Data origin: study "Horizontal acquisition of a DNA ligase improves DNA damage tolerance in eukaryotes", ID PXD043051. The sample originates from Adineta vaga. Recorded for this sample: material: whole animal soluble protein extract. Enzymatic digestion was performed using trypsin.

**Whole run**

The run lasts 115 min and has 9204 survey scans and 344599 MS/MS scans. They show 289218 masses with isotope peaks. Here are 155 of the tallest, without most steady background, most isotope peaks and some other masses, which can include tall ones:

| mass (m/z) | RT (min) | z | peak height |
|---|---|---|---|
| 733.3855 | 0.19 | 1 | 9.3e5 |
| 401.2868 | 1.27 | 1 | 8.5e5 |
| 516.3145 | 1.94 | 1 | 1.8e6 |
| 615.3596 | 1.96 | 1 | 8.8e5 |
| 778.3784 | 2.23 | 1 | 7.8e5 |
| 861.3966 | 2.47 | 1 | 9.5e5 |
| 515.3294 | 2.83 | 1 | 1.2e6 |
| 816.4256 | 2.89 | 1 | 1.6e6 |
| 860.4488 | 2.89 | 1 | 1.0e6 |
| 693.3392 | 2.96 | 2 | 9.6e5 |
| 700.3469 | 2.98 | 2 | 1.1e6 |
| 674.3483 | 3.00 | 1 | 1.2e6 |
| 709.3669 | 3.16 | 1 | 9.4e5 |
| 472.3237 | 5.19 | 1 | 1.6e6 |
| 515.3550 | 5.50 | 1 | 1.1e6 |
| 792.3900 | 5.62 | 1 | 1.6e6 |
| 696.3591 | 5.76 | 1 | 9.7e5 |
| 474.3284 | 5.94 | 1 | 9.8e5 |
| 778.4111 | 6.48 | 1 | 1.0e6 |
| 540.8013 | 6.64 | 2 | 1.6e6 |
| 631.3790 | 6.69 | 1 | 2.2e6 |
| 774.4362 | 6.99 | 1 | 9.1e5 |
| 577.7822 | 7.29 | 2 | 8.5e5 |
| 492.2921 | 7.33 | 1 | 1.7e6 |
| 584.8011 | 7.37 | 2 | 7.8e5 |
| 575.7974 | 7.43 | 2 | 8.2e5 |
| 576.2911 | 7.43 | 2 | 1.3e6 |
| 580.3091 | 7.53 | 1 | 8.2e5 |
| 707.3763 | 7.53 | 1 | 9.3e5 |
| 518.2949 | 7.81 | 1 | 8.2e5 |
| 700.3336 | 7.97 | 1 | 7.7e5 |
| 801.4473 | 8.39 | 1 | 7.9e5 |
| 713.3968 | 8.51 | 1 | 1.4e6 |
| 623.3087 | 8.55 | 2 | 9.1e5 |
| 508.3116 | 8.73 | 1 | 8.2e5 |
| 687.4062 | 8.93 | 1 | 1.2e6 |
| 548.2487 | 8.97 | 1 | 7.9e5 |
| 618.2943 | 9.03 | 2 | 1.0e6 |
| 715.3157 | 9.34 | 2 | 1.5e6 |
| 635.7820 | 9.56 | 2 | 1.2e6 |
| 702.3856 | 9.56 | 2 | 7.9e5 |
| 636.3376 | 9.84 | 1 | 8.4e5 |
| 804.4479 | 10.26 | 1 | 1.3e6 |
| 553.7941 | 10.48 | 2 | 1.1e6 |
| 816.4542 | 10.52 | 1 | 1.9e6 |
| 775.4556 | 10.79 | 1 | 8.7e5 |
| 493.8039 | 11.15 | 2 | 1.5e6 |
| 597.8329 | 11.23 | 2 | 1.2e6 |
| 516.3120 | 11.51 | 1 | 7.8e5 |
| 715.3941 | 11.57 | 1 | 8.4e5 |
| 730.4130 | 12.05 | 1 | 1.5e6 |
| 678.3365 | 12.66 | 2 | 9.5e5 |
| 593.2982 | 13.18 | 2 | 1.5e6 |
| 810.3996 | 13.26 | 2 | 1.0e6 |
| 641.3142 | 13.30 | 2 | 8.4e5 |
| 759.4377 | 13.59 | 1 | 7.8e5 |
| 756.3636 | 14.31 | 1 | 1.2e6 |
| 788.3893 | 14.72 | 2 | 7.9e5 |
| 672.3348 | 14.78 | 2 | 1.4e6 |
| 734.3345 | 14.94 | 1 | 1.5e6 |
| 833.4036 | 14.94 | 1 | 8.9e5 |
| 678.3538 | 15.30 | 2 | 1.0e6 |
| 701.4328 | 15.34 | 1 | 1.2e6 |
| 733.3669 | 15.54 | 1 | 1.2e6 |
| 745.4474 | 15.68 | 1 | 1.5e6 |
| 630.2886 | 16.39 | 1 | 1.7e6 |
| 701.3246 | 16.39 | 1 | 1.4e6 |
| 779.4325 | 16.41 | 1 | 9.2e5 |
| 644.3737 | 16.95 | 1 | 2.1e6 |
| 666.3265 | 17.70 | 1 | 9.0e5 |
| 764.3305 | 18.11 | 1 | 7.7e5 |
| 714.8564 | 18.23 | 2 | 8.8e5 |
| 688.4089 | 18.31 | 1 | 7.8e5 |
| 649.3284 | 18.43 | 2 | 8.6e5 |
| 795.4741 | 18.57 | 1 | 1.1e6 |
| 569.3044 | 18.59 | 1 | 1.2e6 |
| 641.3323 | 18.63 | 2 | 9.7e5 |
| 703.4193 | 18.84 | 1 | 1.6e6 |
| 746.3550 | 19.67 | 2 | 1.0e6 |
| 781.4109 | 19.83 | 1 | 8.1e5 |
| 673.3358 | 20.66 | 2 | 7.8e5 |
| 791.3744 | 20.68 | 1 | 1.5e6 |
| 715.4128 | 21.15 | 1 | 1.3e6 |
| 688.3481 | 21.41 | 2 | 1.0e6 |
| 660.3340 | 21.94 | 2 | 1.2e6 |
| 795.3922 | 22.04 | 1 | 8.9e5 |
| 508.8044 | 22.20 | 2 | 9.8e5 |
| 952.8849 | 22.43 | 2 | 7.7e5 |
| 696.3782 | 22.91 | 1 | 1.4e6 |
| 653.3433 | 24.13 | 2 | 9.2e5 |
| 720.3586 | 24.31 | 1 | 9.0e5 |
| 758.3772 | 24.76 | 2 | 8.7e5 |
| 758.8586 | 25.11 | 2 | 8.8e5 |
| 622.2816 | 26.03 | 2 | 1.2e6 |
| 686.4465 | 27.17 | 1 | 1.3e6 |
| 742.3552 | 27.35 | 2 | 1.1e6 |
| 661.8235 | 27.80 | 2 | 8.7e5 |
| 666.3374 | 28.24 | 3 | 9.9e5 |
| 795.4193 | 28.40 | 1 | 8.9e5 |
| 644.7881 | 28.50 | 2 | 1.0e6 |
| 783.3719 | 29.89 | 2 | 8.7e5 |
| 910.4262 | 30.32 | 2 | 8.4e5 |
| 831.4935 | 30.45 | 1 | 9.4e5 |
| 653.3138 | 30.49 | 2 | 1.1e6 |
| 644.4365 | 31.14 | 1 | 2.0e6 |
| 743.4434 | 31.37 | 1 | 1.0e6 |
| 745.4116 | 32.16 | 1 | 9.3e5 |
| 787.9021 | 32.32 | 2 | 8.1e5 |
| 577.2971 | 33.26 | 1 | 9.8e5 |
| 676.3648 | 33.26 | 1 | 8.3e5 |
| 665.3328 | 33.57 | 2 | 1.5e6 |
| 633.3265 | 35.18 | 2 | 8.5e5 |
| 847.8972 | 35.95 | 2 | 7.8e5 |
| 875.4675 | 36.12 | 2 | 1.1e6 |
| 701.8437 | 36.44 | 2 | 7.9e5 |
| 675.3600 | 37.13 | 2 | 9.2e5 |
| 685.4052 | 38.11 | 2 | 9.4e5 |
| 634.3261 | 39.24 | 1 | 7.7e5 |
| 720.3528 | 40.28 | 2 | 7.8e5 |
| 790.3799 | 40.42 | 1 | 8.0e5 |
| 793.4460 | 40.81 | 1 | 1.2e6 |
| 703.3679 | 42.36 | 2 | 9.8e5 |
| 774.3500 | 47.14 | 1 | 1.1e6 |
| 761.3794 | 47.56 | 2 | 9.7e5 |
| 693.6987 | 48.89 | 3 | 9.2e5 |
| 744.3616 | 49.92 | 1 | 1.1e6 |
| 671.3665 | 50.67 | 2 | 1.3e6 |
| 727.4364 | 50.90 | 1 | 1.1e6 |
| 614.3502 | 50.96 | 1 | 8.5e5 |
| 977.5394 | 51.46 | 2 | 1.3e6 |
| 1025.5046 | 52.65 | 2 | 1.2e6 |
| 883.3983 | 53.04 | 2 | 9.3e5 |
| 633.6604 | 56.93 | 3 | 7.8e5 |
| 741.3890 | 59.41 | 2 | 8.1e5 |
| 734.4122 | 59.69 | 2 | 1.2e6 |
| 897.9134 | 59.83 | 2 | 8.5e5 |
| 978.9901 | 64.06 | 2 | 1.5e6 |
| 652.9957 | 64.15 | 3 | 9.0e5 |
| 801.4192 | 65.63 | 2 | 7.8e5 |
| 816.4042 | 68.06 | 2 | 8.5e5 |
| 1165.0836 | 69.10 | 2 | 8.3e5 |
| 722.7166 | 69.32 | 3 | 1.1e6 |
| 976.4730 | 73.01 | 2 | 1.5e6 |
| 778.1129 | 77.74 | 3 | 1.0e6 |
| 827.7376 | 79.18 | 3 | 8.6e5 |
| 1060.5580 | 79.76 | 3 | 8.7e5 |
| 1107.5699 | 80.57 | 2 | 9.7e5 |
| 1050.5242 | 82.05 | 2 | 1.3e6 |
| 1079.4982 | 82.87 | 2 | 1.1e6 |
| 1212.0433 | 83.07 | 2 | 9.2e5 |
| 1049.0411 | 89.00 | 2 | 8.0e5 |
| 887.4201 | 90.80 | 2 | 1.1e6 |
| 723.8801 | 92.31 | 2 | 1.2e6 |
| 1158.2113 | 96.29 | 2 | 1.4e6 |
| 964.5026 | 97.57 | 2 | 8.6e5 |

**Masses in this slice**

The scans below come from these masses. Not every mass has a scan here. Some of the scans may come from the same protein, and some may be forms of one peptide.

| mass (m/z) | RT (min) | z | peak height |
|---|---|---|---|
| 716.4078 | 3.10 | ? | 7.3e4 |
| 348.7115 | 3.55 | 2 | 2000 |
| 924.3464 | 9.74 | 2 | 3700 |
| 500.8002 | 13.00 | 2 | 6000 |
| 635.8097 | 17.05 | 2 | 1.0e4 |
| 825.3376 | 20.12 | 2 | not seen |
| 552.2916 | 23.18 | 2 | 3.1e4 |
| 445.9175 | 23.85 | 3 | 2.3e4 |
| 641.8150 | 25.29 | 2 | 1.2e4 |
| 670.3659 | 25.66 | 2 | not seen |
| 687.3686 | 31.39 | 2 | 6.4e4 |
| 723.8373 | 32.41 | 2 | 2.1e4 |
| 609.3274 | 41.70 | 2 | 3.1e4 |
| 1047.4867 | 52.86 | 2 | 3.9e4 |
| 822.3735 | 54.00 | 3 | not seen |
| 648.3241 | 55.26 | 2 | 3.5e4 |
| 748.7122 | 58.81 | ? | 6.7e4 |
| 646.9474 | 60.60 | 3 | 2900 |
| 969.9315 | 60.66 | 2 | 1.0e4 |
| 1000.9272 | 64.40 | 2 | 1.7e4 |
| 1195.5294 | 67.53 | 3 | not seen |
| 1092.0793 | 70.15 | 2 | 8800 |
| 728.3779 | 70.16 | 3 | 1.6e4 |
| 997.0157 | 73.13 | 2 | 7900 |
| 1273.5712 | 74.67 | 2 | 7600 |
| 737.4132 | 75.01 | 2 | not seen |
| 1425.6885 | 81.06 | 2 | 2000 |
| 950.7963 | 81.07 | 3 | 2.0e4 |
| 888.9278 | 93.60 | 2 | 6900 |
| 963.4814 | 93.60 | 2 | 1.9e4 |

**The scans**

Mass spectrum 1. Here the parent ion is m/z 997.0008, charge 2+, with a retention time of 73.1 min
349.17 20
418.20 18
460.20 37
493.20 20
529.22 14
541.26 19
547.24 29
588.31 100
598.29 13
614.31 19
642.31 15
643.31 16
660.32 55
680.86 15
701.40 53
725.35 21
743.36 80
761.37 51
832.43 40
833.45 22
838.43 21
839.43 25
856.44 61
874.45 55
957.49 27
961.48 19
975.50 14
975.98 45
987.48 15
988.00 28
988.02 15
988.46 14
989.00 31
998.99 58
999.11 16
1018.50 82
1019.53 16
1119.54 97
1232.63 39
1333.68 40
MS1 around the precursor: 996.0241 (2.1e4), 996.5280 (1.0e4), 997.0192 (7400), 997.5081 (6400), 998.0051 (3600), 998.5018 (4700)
Assignments: 418.20 is y3 +DQR, 588.31 is y5 +GL, 701.40 is y6 +L, 832.43 is y7 +M, 961.48 is y8 +E, 1018.50 is y9 +G, 1119.54 is y10 +T, 1232.63 is y11 +I, 1333.68 is y12 +T, 460.20 is b4, 547.24 is b5 +S, 660.32 is b6 +L, 761.37 is b7 +T, 874.45 is b8 +I, 975.50 is b9 +T, 529.22 is b5-18, 642.31 is b6-18, 743.36 is b7-18, 856.44 is b8-18, 957.49 is b9-18, 988.00 is precursor-18^2+
Leading candidate: TTEQSLTITGEMLGLDQR
Certainty: 0.99

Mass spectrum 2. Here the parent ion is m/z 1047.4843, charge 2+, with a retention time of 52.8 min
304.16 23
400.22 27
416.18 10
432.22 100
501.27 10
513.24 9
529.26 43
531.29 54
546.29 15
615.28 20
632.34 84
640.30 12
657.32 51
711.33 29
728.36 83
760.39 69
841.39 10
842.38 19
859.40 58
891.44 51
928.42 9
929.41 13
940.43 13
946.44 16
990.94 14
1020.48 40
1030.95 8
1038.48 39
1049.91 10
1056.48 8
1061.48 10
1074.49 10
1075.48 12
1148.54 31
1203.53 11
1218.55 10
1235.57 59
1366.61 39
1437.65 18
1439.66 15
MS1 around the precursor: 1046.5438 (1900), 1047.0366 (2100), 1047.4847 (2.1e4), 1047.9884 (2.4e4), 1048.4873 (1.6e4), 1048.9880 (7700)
Assignments: -
Leading candidate: no reliable match

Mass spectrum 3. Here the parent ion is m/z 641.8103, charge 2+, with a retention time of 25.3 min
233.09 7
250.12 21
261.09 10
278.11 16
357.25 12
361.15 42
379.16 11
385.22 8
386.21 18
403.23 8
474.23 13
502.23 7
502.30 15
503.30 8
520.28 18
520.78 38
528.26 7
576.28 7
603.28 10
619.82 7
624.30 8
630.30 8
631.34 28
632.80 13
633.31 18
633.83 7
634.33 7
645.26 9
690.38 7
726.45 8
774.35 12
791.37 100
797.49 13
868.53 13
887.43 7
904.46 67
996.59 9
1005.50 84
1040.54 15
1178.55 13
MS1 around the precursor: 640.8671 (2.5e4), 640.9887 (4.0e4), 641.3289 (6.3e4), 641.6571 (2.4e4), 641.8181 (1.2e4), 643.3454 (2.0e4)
Assignments: 403.23 is y3 +QQK, 502.30 is y4 +V, 631.34 is y5 +E, 791.37 is y6 +C(cam), 904.46 is y7 +I, 1005.50 is y8 +T, 278.11 is b2 +NY, 379.16 is b3 +T, 385.22 is y3-18, 386.21 is y3-17, 774.35 is y6-17, 887.43 is y7-17, 576.28 is y9-17^2+, 261.09 is b2-17, 361.15 is b3-18, 474.23 is b4-18, 250.12 is a2, 632.80 is precursor-18^2+, 502.23 is internal IC(cam)EV, 633.31 is precursor-18^2+ 13C
Leading candidate: NYTIC(cam)EVQQK
Certainty: 0.99

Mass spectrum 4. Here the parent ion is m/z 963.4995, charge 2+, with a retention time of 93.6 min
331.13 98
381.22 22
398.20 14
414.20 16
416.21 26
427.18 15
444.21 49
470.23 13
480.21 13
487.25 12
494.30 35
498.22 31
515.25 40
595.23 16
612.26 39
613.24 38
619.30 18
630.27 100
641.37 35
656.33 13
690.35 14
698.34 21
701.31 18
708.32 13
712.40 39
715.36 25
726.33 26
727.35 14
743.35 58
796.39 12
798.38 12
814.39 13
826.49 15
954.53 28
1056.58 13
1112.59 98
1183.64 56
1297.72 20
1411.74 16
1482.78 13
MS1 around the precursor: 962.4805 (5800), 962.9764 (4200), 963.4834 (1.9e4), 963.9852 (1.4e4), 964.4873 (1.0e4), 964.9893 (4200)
Assignments: 381.22 is y3 +AYK, 494.30 is y4 +L, 641.37 is y5 +F, 712.40 is y6 +A, 954.53 is y8 +EL, 1112.59 is y10 +GT, 1183.64 is y11 +A, 1411.74 is y13 +DI, 1482.78 is y14 +A, 331.13 is b3 +SEN, 444.21 is b4 +I, 515.25 is b5 +A, 630.27 is b6 +D, 743.35 is b7 +I, 814.39 is b8 +A, 427.18 is b4-17, 498.22 is b5-17, 612.26 is b6-18, 613.24 is b6-17, 726.33 is b7-17, 796.39 is b8-18, 416.21 is a4, 487.25 is a5, 715.36 is a7, 414.20 is internal NIAD
Leading candidate: SENIADIAGTELAFLAYK
Certainty: 0.99

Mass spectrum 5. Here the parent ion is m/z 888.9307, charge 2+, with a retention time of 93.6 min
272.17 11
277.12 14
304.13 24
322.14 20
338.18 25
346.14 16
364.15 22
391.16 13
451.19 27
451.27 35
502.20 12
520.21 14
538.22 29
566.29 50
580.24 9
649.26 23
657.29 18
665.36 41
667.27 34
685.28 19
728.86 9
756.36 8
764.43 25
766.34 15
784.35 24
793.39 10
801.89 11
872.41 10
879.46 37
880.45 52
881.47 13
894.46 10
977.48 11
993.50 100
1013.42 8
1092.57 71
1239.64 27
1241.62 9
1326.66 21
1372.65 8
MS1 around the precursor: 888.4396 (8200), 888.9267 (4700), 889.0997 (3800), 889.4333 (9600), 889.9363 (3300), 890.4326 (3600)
Assignments: 338.18 is y2 +YR, 451.27 is y3 +L, 566.29 is y4 +D, 665.36 is y5 +V, 764.43 is y6 +V, 879.46 is y7 +D, 993.50 is y8 +N, 1092.57 is y9 +V, 1239.64 is y10 +F, 1326.66 is y11 +S, 801.89 is y13^2+ +FE, 322.14 is b3 +SSF, 451.19 is b4 +E, 538.22 is b5 +S, 685.28 is b6 +F, 784.35 is b7 +V, 1013.42 is b9 +ND, 304.13 is b3-18, 520.21 is b5-18, 667.27 is b6-18, 766.34 is b7-18, 657.29 is a6, 756.36 is a7, 277.12 is internal FE, 346.14 is internal SFE-18, 364.15 is internal SFE
Leading candidate: SSFESFVNDVVDLYR
Certainty: 0.99

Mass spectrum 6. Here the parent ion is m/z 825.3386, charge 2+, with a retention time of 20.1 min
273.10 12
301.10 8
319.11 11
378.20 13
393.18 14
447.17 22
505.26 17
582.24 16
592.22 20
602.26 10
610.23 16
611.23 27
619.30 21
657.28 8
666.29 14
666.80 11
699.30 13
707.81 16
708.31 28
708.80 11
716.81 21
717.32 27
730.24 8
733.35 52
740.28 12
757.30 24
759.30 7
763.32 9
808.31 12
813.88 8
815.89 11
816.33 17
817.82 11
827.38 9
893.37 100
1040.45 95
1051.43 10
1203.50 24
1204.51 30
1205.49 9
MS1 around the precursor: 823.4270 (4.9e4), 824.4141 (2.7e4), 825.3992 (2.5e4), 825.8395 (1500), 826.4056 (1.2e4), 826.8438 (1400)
Assignments: 505.26 is y4, 619.30 is y5 +N, 733.35 is y6 +N, 893.37 is y7 +C(cam), 1040.45 is y8 +F, 1203.50 is y9 +Y, 602.26 is y9^2+, 666.29 is y10^2+ +Q, 716.81 is y11^2+ +T, 319.11 is b3 +GC(cam)T, 447.17 is b4 +Q, 610.23 is b5 +Y, 757.30 is b6 +F, 657.28 is y10-18^2+, 707.81 is y11-18^2+, 708.31 is y11-17^2+, 301.10 is b3-18, 592.22 is b5-18, 740.28 is b6-17, 816.33 is precursor-18^2+, 393.18 is internal TQY, 717.32 is y11^2+ 13C, 1204.51 is y9 13C
Leading candidate: GC(cam)TQYFC(cam)NNQTEK
Certainty: 0.99

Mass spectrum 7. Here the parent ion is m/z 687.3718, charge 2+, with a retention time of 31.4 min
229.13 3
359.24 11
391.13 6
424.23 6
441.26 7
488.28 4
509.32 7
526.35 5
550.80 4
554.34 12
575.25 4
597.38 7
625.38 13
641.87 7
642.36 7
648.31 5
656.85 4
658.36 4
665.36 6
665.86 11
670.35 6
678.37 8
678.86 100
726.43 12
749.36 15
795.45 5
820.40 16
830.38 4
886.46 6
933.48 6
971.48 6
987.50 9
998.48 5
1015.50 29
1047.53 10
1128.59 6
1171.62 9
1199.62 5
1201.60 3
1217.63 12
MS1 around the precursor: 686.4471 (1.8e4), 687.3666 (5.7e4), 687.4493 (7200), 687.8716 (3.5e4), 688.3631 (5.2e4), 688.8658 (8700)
Assignments: 359.24 is y3 +IAR, 488.28 is y4 +E, 749.36 is y6 +SC(pam), 820.40 is y7 +A, 933.48 is y8 +I, 1047.53 is y9 +N, 1217.63 is y11 +GL, 441.26 is b4, 554.34 is b5 +I, 625.38 is b6 +A, 886.46 is b8 +SC(pam), 1015.50 is b9 +E, 1128.59 is b10 +I, 1199.62 is b11 +A, 229.13 is y2-17, 424.23 is b4-17, 998.48 is b9-17, 526.35 is a5, 597.38 is a6, 987.50 is a9, 1171.62 is a11, 678.37 is precursor-18^2+, 678.86 is precursor-17^2+, 391.13 is internal SC(pam)E
Leading candidate: RGLNIASC(pam)EIAR
Certainty: 0.75

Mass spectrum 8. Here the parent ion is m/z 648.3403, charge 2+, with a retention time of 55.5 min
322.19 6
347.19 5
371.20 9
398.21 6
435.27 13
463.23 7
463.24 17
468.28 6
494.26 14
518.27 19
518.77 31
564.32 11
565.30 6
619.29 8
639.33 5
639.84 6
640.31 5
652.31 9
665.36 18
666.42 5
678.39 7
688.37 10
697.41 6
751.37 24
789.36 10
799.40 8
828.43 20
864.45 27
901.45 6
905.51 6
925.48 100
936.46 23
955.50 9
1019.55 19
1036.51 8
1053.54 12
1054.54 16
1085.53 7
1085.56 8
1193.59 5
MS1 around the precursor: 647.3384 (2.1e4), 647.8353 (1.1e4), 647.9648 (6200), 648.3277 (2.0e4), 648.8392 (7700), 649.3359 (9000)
Assignments: 435.27 is y3 +IFR, 564.32 is y4 +E, 665.36 is y5 +T, 828.43 is y6 +Y, 925.48 is y7 +P, 463.24 is y7^2+, 1053.54 is y8 +Q, 371.20 is b3 +IEQ, 1036.51 is y8-17, 518.27 is y8-18^2+, 639.33 is precursor-18^2+
Leading candidate: IEQPYTEIFR
Certainty: 0.99

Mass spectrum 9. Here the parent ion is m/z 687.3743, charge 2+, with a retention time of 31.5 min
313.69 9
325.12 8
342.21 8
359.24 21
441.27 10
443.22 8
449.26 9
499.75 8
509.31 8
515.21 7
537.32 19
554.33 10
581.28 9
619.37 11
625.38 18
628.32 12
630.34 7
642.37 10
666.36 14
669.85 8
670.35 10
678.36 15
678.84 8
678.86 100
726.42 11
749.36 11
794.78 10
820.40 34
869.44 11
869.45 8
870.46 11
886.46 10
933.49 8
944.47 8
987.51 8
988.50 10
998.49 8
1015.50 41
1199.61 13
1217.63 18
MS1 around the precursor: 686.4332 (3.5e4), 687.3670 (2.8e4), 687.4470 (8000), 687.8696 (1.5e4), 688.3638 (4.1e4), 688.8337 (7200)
Assignments: 359.24 is y3 +IAR, 749.36 is y6 +SC(pam)E, 820.40 is y7 +A, 933.49 is y8 +I, 1217.63 is y11 +GLN, 554.33 is b5, 625.38 is b6 +A, 886.46 is b8 +SC(pam), 1015.50 is b9 +E, 1199.61 is b11 +IA, 342.21 is y3-17, 537.32 is b5-17, 869.44 is b8-17, 987.51 is a9, 678.36 is precursor-18^2+, 678.86 is precursor-17^2+
Leading candidate: RGLNIASC(pam)EIAR
Certainty: 0.75

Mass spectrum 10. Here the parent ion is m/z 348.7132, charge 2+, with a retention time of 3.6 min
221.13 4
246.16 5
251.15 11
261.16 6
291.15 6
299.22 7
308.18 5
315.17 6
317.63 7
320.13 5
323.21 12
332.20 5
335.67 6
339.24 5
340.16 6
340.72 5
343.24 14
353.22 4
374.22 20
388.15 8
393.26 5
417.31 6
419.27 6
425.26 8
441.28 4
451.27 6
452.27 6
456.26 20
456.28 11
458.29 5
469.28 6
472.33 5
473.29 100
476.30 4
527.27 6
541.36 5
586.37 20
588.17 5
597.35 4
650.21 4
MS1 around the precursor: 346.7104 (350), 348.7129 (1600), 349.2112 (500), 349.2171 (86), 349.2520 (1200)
Assignments: -
Leading candidate: unassigned

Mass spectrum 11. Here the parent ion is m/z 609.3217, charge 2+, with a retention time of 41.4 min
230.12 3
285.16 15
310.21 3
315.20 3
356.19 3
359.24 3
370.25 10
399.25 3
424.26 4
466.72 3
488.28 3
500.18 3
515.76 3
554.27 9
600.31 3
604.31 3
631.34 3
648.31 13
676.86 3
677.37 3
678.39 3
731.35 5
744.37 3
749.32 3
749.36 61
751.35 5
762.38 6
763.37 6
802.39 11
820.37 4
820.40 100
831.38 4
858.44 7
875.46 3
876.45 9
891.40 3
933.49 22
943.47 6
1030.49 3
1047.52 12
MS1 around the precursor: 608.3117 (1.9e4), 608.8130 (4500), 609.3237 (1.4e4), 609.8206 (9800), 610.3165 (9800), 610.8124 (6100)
Assignments: 359.24 is y3 +IAR, 488.28 is y4 +E, 749.36 is y6 +SC(pam), 820.40 is y7 +A, 933.49 is y8 +I, 1047.52 is y9 +N, 285.16 is b3 +GLN, 731.35 is y6-18, 802.39 is y7-18, 1030.49 is y9-17, 515.76 is y9-17^2+, 600.31 is precursor-18^2+
Leading candidate: GLNIASC(pam)EIAR
Certainty: 0.75

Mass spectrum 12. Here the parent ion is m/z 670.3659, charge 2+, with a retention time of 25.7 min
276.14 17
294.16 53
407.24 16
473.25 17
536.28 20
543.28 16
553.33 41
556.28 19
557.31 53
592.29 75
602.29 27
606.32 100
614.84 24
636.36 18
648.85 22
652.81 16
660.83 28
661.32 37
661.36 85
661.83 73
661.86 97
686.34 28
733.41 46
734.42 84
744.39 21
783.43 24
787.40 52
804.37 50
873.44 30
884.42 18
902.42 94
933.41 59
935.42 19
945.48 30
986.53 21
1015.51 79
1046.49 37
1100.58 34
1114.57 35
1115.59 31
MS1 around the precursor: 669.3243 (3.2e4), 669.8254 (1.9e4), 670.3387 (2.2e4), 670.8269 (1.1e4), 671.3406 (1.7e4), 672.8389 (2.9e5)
Assignments: 557.31 is y5, 686.34 is y6 +E, 787.40 is y7 +T, 902.42 is y8 +S(fo), 1015.51 is y9 +L, 1114.57 is y10 +V, 606.32 is y11^2+ +P, 553.33 is b5, 783.43 is b7 +TE, 884.42 is y8-18, 636.36 is b6-18, 661.36 is precursor-18^2+, 661.86 is precursor-17^2+
Leading candidate: KPVLS(fo)TEPDAVR
Certainty: 0.90

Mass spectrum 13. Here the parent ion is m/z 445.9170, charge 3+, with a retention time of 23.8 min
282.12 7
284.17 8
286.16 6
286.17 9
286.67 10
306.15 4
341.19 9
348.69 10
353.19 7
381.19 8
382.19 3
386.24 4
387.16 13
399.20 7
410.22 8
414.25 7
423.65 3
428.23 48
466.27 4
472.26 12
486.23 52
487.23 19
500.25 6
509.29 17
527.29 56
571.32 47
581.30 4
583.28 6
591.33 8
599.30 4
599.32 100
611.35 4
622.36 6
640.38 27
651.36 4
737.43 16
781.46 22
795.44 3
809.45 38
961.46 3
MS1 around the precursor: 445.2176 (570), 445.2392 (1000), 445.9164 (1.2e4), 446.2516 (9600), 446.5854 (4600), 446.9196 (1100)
Assignments: 284.17 is y2 +HK, 341.19 is y3 +G, 428.23 is y4 +S, 527.29 is y5 +V, 640.38 is y6 +L, 737.43 is y7 +P, 500.25 is b4, 599.32 is b5 +V, 348.69 is b6^2+ +P, 809.45 is b7 +L, 410.22 is y4-18, 509.29 is y5-18, 622.36 is y6-18, 581.30 is b5-18, 472.26 is a4, 571.32 is a5, 781.46 is a7, 282.12 is internal SGH, 381.19 is internal VSGH, 387.16 is internal DRD, 486.23 is internal DRDV, 591.33 is internal PLVSGH
Leading candidate: IDRDVPLVSGHK
Certainty: 0.99

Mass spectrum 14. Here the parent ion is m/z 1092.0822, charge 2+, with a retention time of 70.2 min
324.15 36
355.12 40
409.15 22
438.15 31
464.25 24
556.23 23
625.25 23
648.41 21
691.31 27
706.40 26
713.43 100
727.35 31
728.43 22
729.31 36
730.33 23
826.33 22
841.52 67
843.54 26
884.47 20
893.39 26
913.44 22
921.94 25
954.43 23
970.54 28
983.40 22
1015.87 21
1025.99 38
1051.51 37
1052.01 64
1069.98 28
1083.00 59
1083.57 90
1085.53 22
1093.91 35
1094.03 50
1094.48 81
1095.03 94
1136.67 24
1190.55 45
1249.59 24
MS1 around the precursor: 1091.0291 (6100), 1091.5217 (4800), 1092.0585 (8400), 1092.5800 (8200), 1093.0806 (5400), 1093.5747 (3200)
Assignments: 713.43 is y6, 841.52 is y7 +K, 729.31 is b6, 355.12 is b3-18, 826.33 is b7-17, 727.35 is b12-17^2+, 1083.57 is precursor-17^2+
Leading candidate: EDQQIDNTWIVKPINLTR
Certainty: 0.60

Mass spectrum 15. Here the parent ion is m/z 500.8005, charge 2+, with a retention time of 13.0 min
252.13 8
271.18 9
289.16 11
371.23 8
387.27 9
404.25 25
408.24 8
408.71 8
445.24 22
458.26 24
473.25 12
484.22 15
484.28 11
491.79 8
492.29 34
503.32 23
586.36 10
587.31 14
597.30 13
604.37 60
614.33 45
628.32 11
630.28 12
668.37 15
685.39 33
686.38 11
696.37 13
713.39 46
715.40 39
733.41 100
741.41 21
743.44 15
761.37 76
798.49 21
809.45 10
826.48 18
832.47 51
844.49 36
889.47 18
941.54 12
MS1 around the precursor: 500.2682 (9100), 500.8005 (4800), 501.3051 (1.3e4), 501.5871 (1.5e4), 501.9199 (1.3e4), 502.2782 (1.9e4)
Assignments: 387.27 is y3 +VLR, 743.44 is y6 +NEL, 844.49 is y7 +T, 614.33 is b5, 713.39 is b6 +V, 826.48 is b7 +L, 271.18 is y2-17, 484.22 is b4-17, 597.30 is b5-17, 696.37 is b6-17, 809.45 is b7-17, 798.49 is a7, 491.79 is precursor-18^2+, 492.29 is precursor-17^2+
Leading candidate: RTNELVLR
Certainty: 0.90

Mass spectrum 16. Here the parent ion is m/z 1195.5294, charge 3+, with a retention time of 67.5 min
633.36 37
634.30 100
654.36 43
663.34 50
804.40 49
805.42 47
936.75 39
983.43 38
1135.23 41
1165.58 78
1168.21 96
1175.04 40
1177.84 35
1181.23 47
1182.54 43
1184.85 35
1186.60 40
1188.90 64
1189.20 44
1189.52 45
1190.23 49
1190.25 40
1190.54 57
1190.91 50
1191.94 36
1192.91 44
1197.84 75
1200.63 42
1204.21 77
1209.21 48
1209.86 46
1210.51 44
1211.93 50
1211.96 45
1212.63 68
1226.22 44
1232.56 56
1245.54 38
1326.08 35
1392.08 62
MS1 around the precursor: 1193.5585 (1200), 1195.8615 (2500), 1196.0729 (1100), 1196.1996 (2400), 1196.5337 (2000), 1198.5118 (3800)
Assignments: -
Leading candidate: unidentified

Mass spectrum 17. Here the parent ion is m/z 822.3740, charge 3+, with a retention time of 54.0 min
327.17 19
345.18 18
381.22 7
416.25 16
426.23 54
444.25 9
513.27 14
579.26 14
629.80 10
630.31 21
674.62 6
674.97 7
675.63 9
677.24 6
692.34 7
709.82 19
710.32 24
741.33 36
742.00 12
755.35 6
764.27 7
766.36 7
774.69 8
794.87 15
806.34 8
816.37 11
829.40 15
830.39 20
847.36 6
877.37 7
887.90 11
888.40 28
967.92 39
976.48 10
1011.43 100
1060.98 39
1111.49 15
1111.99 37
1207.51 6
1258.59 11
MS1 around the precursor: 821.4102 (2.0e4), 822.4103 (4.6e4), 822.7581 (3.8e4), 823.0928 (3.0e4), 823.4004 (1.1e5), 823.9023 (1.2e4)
Assignments: 579.26 is y5, 692.34 is y6 +L, 829.40 is y7 +H, 976.48 is y8 +F, 1258.59 is y11 +PNA, 629.80 is y11^2+, 709.82 is y12^2+ +C(cam), 766.36 is y13^2+ +L, 794.87 is y14^2+ +G, 830.39 is y15^2+ +A, 887.90 is y16^2+ +D, 967.92 is y17^2+ +C(cam), 1011.43 is y18^2+ +S, 1060.98 is y19^2+ +V, 1111.49 is y20^2+ +T, 741.33 is y20^3+, 345.18 is b4, 444.25 is b5 +V, 806.34 is b8 +SC(cam)D, 877.37 is b9 +A, 1207.51 is b12 +GLC(cam), 327.17 is b4-18, 426.23 is b5-18, 513.27 is b6-18, 416.25 is a5, 816.37 is precursor-18^3+, 710.32 is y12^2+ 13C, 1111.99 is y20^2+ 13C
Leading candidate: SGVTVSC(cam)DAGLC(cam)PNAFHLSC(cam)ANK
Certainty: 0.99

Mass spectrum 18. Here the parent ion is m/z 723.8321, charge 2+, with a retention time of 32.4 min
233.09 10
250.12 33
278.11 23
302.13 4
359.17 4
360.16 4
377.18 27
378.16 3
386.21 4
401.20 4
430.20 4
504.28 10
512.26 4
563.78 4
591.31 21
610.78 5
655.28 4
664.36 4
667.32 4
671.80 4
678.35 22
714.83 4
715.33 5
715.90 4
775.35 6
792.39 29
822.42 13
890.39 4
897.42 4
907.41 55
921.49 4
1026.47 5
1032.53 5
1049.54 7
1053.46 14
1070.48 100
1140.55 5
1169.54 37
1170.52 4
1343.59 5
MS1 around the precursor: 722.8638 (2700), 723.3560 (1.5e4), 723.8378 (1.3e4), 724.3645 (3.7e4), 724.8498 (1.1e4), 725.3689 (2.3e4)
Assignments: -
Leading candidate: unassigned

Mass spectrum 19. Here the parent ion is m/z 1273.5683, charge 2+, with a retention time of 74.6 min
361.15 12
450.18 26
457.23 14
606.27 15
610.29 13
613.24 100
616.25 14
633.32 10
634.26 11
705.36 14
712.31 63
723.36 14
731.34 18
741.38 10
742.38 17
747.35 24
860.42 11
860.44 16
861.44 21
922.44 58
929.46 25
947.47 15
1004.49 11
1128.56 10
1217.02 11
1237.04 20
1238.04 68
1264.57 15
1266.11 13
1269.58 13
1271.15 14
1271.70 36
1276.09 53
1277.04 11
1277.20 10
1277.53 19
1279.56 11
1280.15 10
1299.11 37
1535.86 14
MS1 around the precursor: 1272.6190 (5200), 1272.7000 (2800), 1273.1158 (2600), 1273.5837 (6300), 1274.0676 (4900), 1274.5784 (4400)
Assignments: 450.18 is y3 +C(cam)DR, 613.24 is y4 +Y, 712.31 is y5 +V, 922.44 is y7 +PI, 1217.02 is y21^2+, 361.15 is b3 +IC(cam)S, 634.26 is b5 +IC(cam), 747.35 is b6 +L, 860.44 is b7 +L, 947.47 is b8 +S, 1004.49 is b9 +G, 616.25 is b5-18, 929.46 is b8-18, 606.27 is a5, 1264.57 is precursor-18^2+
Leading candidate: IC(cam)SIC(cam)LLSGSTDDSDPIVYC(cam)DR
Certainty: 0.50
Competing matches: IC(cam)SIC(cam)LISGSTDDSDPIVYC(cam)DR [0.50]

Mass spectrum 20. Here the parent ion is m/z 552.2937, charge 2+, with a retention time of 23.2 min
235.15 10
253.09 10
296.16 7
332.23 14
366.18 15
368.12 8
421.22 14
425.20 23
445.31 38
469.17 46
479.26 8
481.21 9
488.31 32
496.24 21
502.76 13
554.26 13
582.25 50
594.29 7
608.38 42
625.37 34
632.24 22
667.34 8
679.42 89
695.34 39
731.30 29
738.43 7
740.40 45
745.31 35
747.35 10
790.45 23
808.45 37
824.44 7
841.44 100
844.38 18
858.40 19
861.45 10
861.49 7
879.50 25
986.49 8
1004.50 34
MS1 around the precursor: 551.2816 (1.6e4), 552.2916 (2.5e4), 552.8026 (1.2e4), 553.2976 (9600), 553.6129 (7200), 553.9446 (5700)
Assignments: 488.31 is y4, 625.37 is y5 +H, 740.40 is y6 +D, 841.44 is y7 +T, 421.22 is y7^2+, 1004.50 is y8 +Y, 502.76 is y8^2+, 731.30 is b6, 844.38 is b7 +L, 986.49 is y8-18, 235.15 is a2, 366.18 is internal HDL, 368.12 is internal DHD, 469.17 is internal TDHD, 479.26 is internal HDLI, 481.21 is internal DHDL
Leading candidate: VYTDHDLIK
Certainty: 0.99

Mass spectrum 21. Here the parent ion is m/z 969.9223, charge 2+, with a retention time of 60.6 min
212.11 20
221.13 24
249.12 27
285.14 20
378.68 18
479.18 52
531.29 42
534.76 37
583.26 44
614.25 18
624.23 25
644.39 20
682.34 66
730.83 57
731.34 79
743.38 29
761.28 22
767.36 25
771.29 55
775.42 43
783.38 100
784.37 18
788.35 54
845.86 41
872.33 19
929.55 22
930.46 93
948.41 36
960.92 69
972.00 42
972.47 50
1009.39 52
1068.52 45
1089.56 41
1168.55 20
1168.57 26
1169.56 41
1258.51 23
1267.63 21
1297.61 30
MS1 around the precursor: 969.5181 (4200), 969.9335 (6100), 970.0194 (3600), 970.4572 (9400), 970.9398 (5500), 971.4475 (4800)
Assignments: 583.26 is y4, 682.34 is y5 +V, 783.38 is y6 +T, 930.46 is y7 +F, 1168.57 is y9 +TH, 1297.61 is y10 +E, 730.83 is y11^2+ +Y, 788.35 is y12^2+ +D, 845.86 is y13^2+ +D, 249.12 is b2 +TF, 479.18 is b4 +DD, 771.29 is b6 +YE, 872.33 is b7 +T, 1009.39 is b8 +H, 624.23 is b5-18, 221.13 is a2, 960.92 is precursor-18^2+, 285.14 is internal HF, 731.34 is y11^2+ 13C
Leading candidate: TFDDYETHFTVMNYR
Certainty: 0.99

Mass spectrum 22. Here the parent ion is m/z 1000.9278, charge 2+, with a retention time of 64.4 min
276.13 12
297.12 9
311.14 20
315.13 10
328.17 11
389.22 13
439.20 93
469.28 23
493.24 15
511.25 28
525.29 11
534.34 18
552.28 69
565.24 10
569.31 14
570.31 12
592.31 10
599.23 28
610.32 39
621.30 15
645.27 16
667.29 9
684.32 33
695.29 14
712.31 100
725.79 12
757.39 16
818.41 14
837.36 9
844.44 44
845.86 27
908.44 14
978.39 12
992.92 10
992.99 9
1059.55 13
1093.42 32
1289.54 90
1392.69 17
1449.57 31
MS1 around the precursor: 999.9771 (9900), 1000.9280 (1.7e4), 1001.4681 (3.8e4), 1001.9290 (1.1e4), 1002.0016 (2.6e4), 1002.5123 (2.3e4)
Assignments: 978.39 is y8, 1093.42 is y9 +D, 1289.54 is y11 +PV, 645.27 is y11^2+, 1449.57 is y12 +C(cam), 845.86 is y14^2+ +QL, 311.14 is b2 +YF, 439.20 is b3 +Q, 552.28 is b4 +L, 712.31 is b5 +C(cam), 908.44 is b7 +PV, 695.29 is b5-17, 684.32 is a5, 276.13 is internal FQ, 389.22 is internal FQL
Leading candidate: YFQLC(cam)PVDDDDDELEK
Certainty: 0.90

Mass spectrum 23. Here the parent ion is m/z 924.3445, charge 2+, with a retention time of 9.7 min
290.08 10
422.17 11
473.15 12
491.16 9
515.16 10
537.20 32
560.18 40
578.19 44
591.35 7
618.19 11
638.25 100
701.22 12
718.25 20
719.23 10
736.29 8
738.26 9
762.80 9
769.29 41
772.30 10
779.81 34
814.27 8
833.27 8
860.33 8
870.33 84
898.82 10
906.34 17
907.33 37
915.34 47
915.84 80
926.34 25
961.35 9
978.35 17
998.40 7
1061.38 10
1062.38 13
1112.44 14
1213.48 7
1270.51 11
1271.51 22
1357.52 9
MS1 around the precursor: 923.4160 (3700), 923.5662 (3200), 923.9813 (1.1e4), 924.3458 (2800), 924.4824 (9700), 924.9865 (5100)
Assignments: 422.17 is y3 +C(cam)DK, 537.20 is y4 +D, 638.25 is y5 +T, 769.29 is y6 +M, 870.33 is y7 +T, 998.40 is y8 +Q, 1112.44 is y9 +N, 1213.48 is y10 +T, 1270.51 is y11 +G, 1357.52 is y12 +S, 736.29 is y13^2+ +N, 779.81 is y14^2+ +S, 290.08 is b2 +EC(cam), 491.16 is b4 +SN, 578.19 is b5 +S, 978.35 is b9, 473.15 is b4-18, 560.18 is b5-18, 618.19 is b6-17, 718.25 is b7-18, 719.23 is b7-17, 833.27 is b8-17, 1061.38 is b10-18, 1062.38 is b10-17, 915.34 is precursor-18^2+, 915.84 is precursor-17^2+
Leading candidate: EC(cam)SNSGTNQTMTDC(cam)DK
Certainty: 0.99

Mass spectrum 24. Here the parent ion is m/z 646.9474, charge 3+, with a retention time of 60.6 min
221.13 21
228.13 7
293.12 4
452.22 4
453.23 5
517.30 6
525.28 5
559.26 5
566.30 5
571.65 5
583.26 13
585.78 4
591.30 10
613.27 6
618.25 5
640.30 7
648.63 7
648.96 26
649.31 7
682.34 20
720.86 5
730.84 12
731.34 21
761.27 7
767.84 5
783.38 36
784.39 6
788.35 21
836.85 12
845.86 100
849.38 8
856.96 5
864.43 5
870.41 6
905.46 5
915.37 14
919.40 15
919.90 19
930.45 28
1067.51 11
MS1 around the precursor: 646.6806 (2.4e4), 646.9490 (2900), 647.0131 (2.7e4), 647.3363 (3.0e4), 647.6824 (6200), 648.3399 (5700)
Same neutral mass as scan 21, at another charge and at about the same time. Shared peaks include that scan's y4, y5, y6, y7, y11^2+, y12^2+ and y13^2+.
Assignments: 452.22 is y3 +NYR, 583.26 is y4 +M, 682.34 is y5 +V, 783.38 is y6 +T, 930.45 is y7 +F, 1067.51 is y8 +H, 649.31 is y10^2+ +ET, 730.84 is y11^2+ +Y, 788.35 is y12^2+ +D, 845.86 is y13^2+ +D, 919.40 is y14^2+ +F, 613.27 is y14^3+, 640.30 is y10-18^2+, 836.85 is y13-18^2+, 221.13 is a2, 293.12 is internal YE, 731.34 is y11^2+ 13C, 919.90 is y14^2+ 13C
Leading candidate: TFDDYETHFTVMNYR
Certainty: 0.99

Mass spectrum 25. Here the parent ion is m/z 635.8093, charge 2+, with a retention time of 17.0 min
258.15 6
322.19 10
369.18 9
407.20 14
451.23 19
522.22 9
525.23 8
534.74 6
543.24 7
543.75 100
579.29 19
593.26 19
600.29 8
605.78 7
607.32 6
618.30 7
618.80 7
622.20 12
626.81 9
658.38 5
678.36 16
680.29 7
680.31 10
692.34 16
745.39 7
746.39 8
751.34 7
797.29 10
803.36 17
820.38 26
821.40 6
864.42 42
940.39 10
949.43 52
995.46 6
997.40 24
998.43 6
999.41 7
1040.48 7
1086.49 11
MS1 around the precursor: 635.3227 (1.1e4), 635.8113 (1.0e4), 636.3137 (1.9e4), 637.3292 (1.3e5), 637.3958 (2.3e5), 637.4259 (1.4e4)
Assignments: 407.20 is y3 +MEK, 522.22 is y4 +S(fo), 593.26 is y5 +A, 692.34 is y6 +V, 820.38 is y7 +Q, 949.43 is y8 +E, 1086.49 is y9 +H, 543.75 is y9^2+, 600.29 is y10^2+ +L, 322.19 is b3 +ALH, 451.23 is b4 +E, 579.29 is b5 +Q, 678.36 is b6 +V, 864.42 is b8 +AS(fo), 995.46 is b9 +M, 258.15 is y2-18, 803.36 is y7-17, 534.74 is y9-18^2+, 626.81 is precursor-18^2+
Leading candidate: ALHEQVAS(fo)MEK
Certainty: 0.90

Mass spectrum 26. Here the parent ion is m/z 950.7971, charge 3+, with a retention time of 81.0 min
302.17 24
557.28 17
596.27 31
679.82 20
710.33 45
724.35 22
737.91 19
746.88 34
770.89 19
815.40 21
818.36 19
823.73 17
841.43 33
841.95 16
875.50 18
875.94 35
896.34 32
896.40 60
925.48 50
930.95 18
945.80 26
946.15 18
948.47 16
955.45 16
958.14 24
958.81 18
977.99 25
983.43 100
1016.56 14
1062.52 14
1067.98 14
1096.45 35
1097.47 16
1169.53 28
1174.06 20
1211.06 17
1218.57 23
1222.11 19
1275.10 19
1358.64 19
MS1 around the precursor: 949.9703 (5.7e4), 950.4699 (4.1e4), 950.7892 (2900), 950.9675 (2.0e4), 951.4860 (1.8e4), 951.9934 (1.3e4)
Assignments: 596.27 is y5, 710.33 is y6 +N, 896.40 is y7 +W, 983.43 is y8 +S, 1169.53 is y10 +SV, 1174.06 is y20^2+, 302.17 is b3 +STI
Leading candidate: STILSTIDC(cam)HPEVILSVSWNYNGSR at M+2
Certainty: 0.90

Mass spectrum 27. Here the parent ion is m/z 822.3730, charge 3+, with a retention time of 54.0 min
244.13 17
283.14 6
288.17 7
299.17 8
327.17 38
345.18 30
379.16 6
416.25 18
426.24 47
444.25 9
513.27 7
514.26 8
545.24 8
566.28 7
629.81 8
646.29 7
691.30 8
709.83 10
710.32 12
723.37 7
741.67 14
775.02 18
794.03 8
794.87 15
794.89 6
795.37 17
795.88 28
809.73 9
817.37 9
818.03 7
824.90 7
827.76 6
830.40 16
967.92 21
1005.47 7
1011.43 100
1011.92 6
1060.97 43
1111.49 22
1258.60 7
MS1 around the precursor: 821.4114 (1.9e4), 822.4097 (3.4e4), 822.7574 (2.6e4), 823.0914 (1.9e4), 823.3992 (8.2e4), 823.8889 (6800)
Same precursor as scan 17 and at about the same time. Recurring here: that scan's y11^2+, y12^2+, y14^2+, y15^2+, y17^2+, y18^2+, y19^2+ and y20^2+.
Assignments: 1258.60 is y11, 629.81 is y11^2+, 709.83 is y12^2+ +C(cam), 794.87 is y14^2+ +GL, 830.40 is y15^2+ +A, 967.92 is y17^2+ +C(cam)D, 1011.43 is y18^2+ +S, 1060.97 is y19^2+ +V, 1111.49 is y20^2+ +T, 244.13 is b3 +SGV, 345.18 is b4 +T, 444.25 is b5 +V, 691.30 is b7 +SC(cam), 327.17 is b4-18, 426.24 is b5-18, 513.27 is b6-18, 416.25 is a5, 283.14 is internal PNA, 795.37 is y14^2+ 13C, 795.88 is y14^2+ 13C2
Leading candidate: SGVTVSC(cam)DAGLC(cam)PNAFHLSC(cam)ANK
Certainty: 0.90

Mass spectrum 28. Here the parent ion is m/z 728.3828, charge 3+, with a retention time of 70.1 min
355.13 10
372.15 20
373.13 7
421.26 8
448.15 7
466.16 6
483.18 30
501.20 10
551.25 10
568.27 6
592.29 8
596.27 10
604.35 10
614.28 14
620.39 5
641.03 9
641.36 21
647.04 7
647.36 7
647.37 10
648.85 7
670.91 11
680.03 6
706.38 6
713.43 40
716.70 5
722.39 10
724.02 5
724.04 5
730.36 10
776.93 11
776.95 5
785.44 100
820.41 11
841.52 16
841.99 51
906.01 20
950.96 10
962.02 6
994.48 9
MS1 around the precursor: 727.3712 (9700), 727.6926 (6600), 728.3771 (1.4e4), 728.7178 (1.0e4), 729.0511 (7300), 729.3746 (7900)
Assignments: 713.43 is y6, 841.52 is y7 +K, 421.26 is y7^2+, 620.39 is y10^2+ +WIV, 670.91 is y11^2+ +T, 785.44 is y13^2+ +DN, 841.99 is y14^2+ +I, 906.01 is y15^2+ +Q, 604.35 is y15^3+, 373.13 is b3 +EDQ, 501.20 is b4 +Q, 614.28 is b5 +I, 776.93 is y13-17^2+, 355.13 is b3-18, 483.18 is b4-18, 596.27 is b5-18, 722.39 is precursor-18^3+, 372.15 is internal DQQ
Leading candidate: EDQQIDNTWIVKPINLTR
Certainty: 0.90

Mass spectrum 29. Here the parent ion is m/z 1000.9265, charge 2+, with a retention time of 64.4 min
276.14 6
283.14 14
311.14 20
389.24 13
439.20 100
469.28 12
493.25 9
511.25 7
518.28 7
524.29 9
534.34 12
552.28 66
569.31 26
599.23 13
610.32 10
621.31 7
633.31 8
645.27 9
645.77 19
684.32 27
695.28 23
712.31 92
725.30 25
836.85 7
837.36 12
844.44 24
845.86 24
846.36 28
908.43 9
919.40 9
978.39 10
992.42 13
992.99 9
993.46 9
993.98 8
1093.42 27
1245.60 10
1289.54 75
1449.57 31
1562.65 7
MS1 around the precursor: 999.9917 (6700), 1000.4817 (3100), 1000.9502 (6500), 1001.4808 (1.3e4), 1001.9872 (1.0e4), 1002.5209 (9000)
Same precursor as scan 22 and at about the same time. Shared peaks include scan 22's b5, b7, y8, y9, y11, y11^2+, y12 and y14^2+.
Assignments: 389.24 is y3 +LEK, 518.28 is y4 +E, 633.31 is y5 +D, 978.39 is y8 +DDD, 1093.42 is y9 +D, 1289.54 is y11 +PV, 645.27 is y11^2+, 1449.57 is y12 +C(cam), 725.30 is y12^2+, 1562.65 is y13 +L, 845.86 is y14^2+ +Q, 919.40 is y15^2+ +F, 311.14 is b2 +YF, 439.20 is b3 +Q, 552.28 is b4 +L, 712.31 is b5 +C(cam), 908.43 is b7 +PV, 836.85 is y14-18^2+, 695.28 is b5-17, 283.14 is a2, 524.29 is a4, 684.32 is a5, 992.42 is precursor-17^2+, 276.14 is internal FQ, 846.36 is y14^2+ 13C
Leading candidate: YFQLC(cam)PVDDDDDELEK
Certainty: 0.99

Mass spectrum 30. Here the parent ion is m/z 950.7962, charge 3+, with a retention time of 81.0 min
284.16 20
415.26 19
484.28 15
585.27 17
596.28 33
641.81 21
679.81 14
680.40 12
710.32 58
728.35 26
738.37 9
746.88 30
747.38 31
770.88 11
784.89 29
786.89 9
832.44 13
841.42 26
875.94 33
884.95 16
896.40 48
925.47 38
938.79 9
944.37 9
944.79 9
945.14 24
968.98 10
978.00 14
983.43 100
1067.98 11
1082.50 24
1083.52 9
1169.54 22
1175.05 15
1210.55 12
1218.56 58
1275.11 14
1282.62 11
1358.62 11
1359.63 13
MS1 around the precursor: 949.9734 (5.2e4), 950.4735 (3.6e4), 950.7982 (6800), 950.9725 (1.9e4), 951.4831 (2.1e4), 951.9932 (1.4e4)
Assignments: 596.28 is y5, 710.32 is y6 +N, 896.40 is y7 +W, 983.43 is y8 +S, 1082.50 is y9 +V, 1169.54 is y10 +S, 585.27 is y10^2+, 1282.62 is y11 +L, 641.81 is y11^2+, 415.26 is b4, 284.16 is b3-18
Leading candidate: STILSTIDC(cam)HPEVILSVSWNYNGSR at M+2
Certainty: 0.90

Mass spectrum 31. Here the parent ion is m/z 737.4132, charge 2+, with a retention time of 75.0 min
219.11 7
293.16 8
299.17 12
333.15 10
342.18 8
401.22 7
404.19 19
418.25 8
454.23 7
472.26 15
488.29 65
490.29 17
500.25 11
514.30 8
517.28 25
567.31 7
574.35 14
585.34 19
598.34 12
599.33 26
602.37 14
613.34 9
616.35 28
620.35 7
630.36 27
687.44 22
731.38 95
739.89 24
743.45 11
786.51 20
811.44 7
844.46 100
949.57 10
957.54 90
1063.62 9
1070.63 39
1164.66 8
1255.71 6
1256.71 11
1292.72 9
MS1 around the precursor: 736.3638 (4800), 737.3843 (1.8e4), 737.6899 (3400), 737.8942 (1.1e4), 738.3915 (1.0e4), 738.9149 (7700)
Assignments: 488.29 is y4, 616.35 is y5 +Q, 731.38 is y6 +D, 844.46 is y7 +L, 957.54 is y8 +L, 517.28 is b4, 630.36 is b5 +L, 743.45 is b6 +L, 598.34 is y5-18, 599.33 is y5-17, 500.25 is b4-17, 613.34 is b5-17, 602.37 is a5
Leading candidate: QFLQLLDQALER
Certainty: 0.25
Competing matches: QFQLLLDQALER [0.10]

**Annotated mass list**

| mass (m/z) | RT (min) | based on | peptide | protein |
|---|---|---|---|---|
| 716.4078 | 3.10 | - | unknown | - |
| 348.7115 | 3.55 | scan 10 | unknown | - |
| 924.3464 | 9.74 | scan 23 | EC(cam)SNSGTNQTMTDC(cam)DK | a variant or close relative of PHD finger protein 14 (A0A816EJN8) |
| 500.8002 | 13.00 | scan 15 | RTNELVLR | PHD finger protein 14 (A0A816EJN8) |
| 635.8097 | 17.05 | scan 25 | ALHEQVAS(fo)MEK | Unconventional myosin-VI (A0A815QCE7) |
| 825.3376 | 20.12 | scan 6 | GC(cam)TQYFC(cam)NNQTEK | Unconventional myosin-VI (A0A815QCE7) |
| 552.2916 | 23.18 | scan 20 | VYTDHDLIK | Tubulin--tyrosine ligase-like protein 12 SET-like domain-containing protein (A0A814BJ91) |
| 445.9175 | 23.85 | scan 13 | IDRDVPLVSGHK | Coronin (A0A818XCT0) |
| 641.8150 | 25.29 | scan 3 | NYTIC(cam)EVQQK | PHD finger protein 14 (A0A816EJN8) |
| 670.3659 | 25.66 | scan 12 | KPVLS(fo)TEPDAVR | Uncharacterized protein (A0A813RB61) |
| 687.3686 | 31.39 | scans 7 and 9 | RGLNIASC(pam)EIAR (uncertain) | Coronin (A0A818XCT0), if the peptide is right |
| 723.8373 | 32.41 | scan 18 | unknown | - |
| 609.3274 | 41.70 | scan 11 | GLNIASC(pam)EIAR (uncertain) | Coronin (A0A818XCT0), if the peptide is right |
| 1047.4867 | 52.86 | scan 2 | unknown | - |
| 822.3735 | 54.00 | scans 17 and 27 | SGVTVSC(cam)DAGLC(cam)PNAFHLSC(cam)ANK | PHD finger protein 14 (A0A816EJN8) |
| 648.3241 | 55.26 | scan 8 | IEQPYTEIFR | Tubulin--tyrosine ligase-like protein 12 SET-like domain-containing protein (A0A814BJ91) |
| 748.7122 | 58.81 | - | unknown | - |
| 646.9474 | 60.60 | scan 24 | TFDDYETHFTVMNYR | Tubulin--tyrosine ligase-like protein 12 SET-like domain-containing protein (A0A814BJ91) |
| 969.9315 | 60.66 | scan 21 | TFDDYETHFTVMNYR | Tubulin--tyrosine ligase-like protein 12 SET-like domain-containing protein (A0A814BJ91) |
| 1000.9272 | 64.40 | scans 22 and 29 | YFQLC(cam)PVDDDDDELEK | Tubulin--tyrosine ligase-like protein 12 SET-like domain-containing protein (A0A814BJ91) |
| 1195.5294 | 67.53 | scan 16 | unknown | - |
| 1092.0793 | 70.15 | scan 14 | EDQQIDNTWIVKPINLTR (uncertain) | Tubulin--tyrosine ligase-like protein 12 SET-like domain-containing protein (A0A814BJ91), if the peptide is right |
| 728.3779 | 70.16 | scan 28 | EDQQIDNTWIVKPINLTR | Tubulin--tyrosine ligase-like protein 12 SET-like domain-containing protein (A0A814BJ91) |
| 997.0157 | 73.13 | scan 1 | TTEQSLTITGEMLGLDQR | Unconventional myosin-VI (A0A815QCE7) |
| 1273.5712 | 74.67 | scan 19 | IC(cam)SIC(cam)LLSGSTDDSDPIVYC(cam)DR (I or L uncertain) | PHD finger protein 14 (A0A816EJN8) |
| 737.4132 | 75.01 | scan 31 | QFLQLLDQALER (only a guess) | - |
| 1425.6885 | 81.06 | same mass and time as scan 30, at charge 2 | STILSTIDC(cam)HPEVILSVSWNYNGSR at M+2 | Coronin (A0A818XCT0) |
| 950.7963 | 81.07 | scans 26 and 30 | STILSTIDC(cam)HPEVILSVSWNYNGSR at M+2 | Coronin (A0A818XCT0) |
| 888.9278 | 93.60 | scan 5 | SSFESFVNDVVDLYR | Uncharacterized protein (A0A813RB61) |
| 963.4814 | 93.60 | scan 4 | SENIADIAGTELAFLAYK | Uncharacterized protein (A0A813RB61) |

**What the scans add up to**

- Scans 1, 6 and 25: 3 peptides of Unconventional myosin-VI (XAT740_LOCUS37490, A0A815QCE7, Adineta ricciae). These scans cover residues 279-291, 370-387 and 845-855 of its 1295 residues.
- Scans 3, 15, 17, 19, 23 and 27: 5 peptides of PHD finger protein 14 (EDS130_LOCUS29802, A0A816EJN8, Adineta ricciae) or of its close relatives.
- Scans 4, 5 and 12: 3 peptides of Uncharacterized protein (EDS130_LOCUS3756, A0A813RB61, Adineta ricciae). These scans cover residues 141-155, 160-171 and 663-680 of its 768 residues.
- Scans 8, 20, 21, 22, 24, 28 and 29: 5 peptides of Tubulin--tyrosine ligase-like protein 12 SET-like domain-containing protein (EDS130_LOCUS11679, A0A814BJ91, Adineta ricciae). These scans cover residues 51-66, 213-222, 303-311, 417-434 and 515-529 of its 654 residues. Scan 14 may belong here too.
- Scans 13, 26 and 30: 2 peptides of Coronin (OXD698_LOCUS14686, A0A818XCT0, Adineta steineri). These scans cover residues 69-80 and 163-187 of its 834 residues. Scans 7, 9 and 11 may belong here too.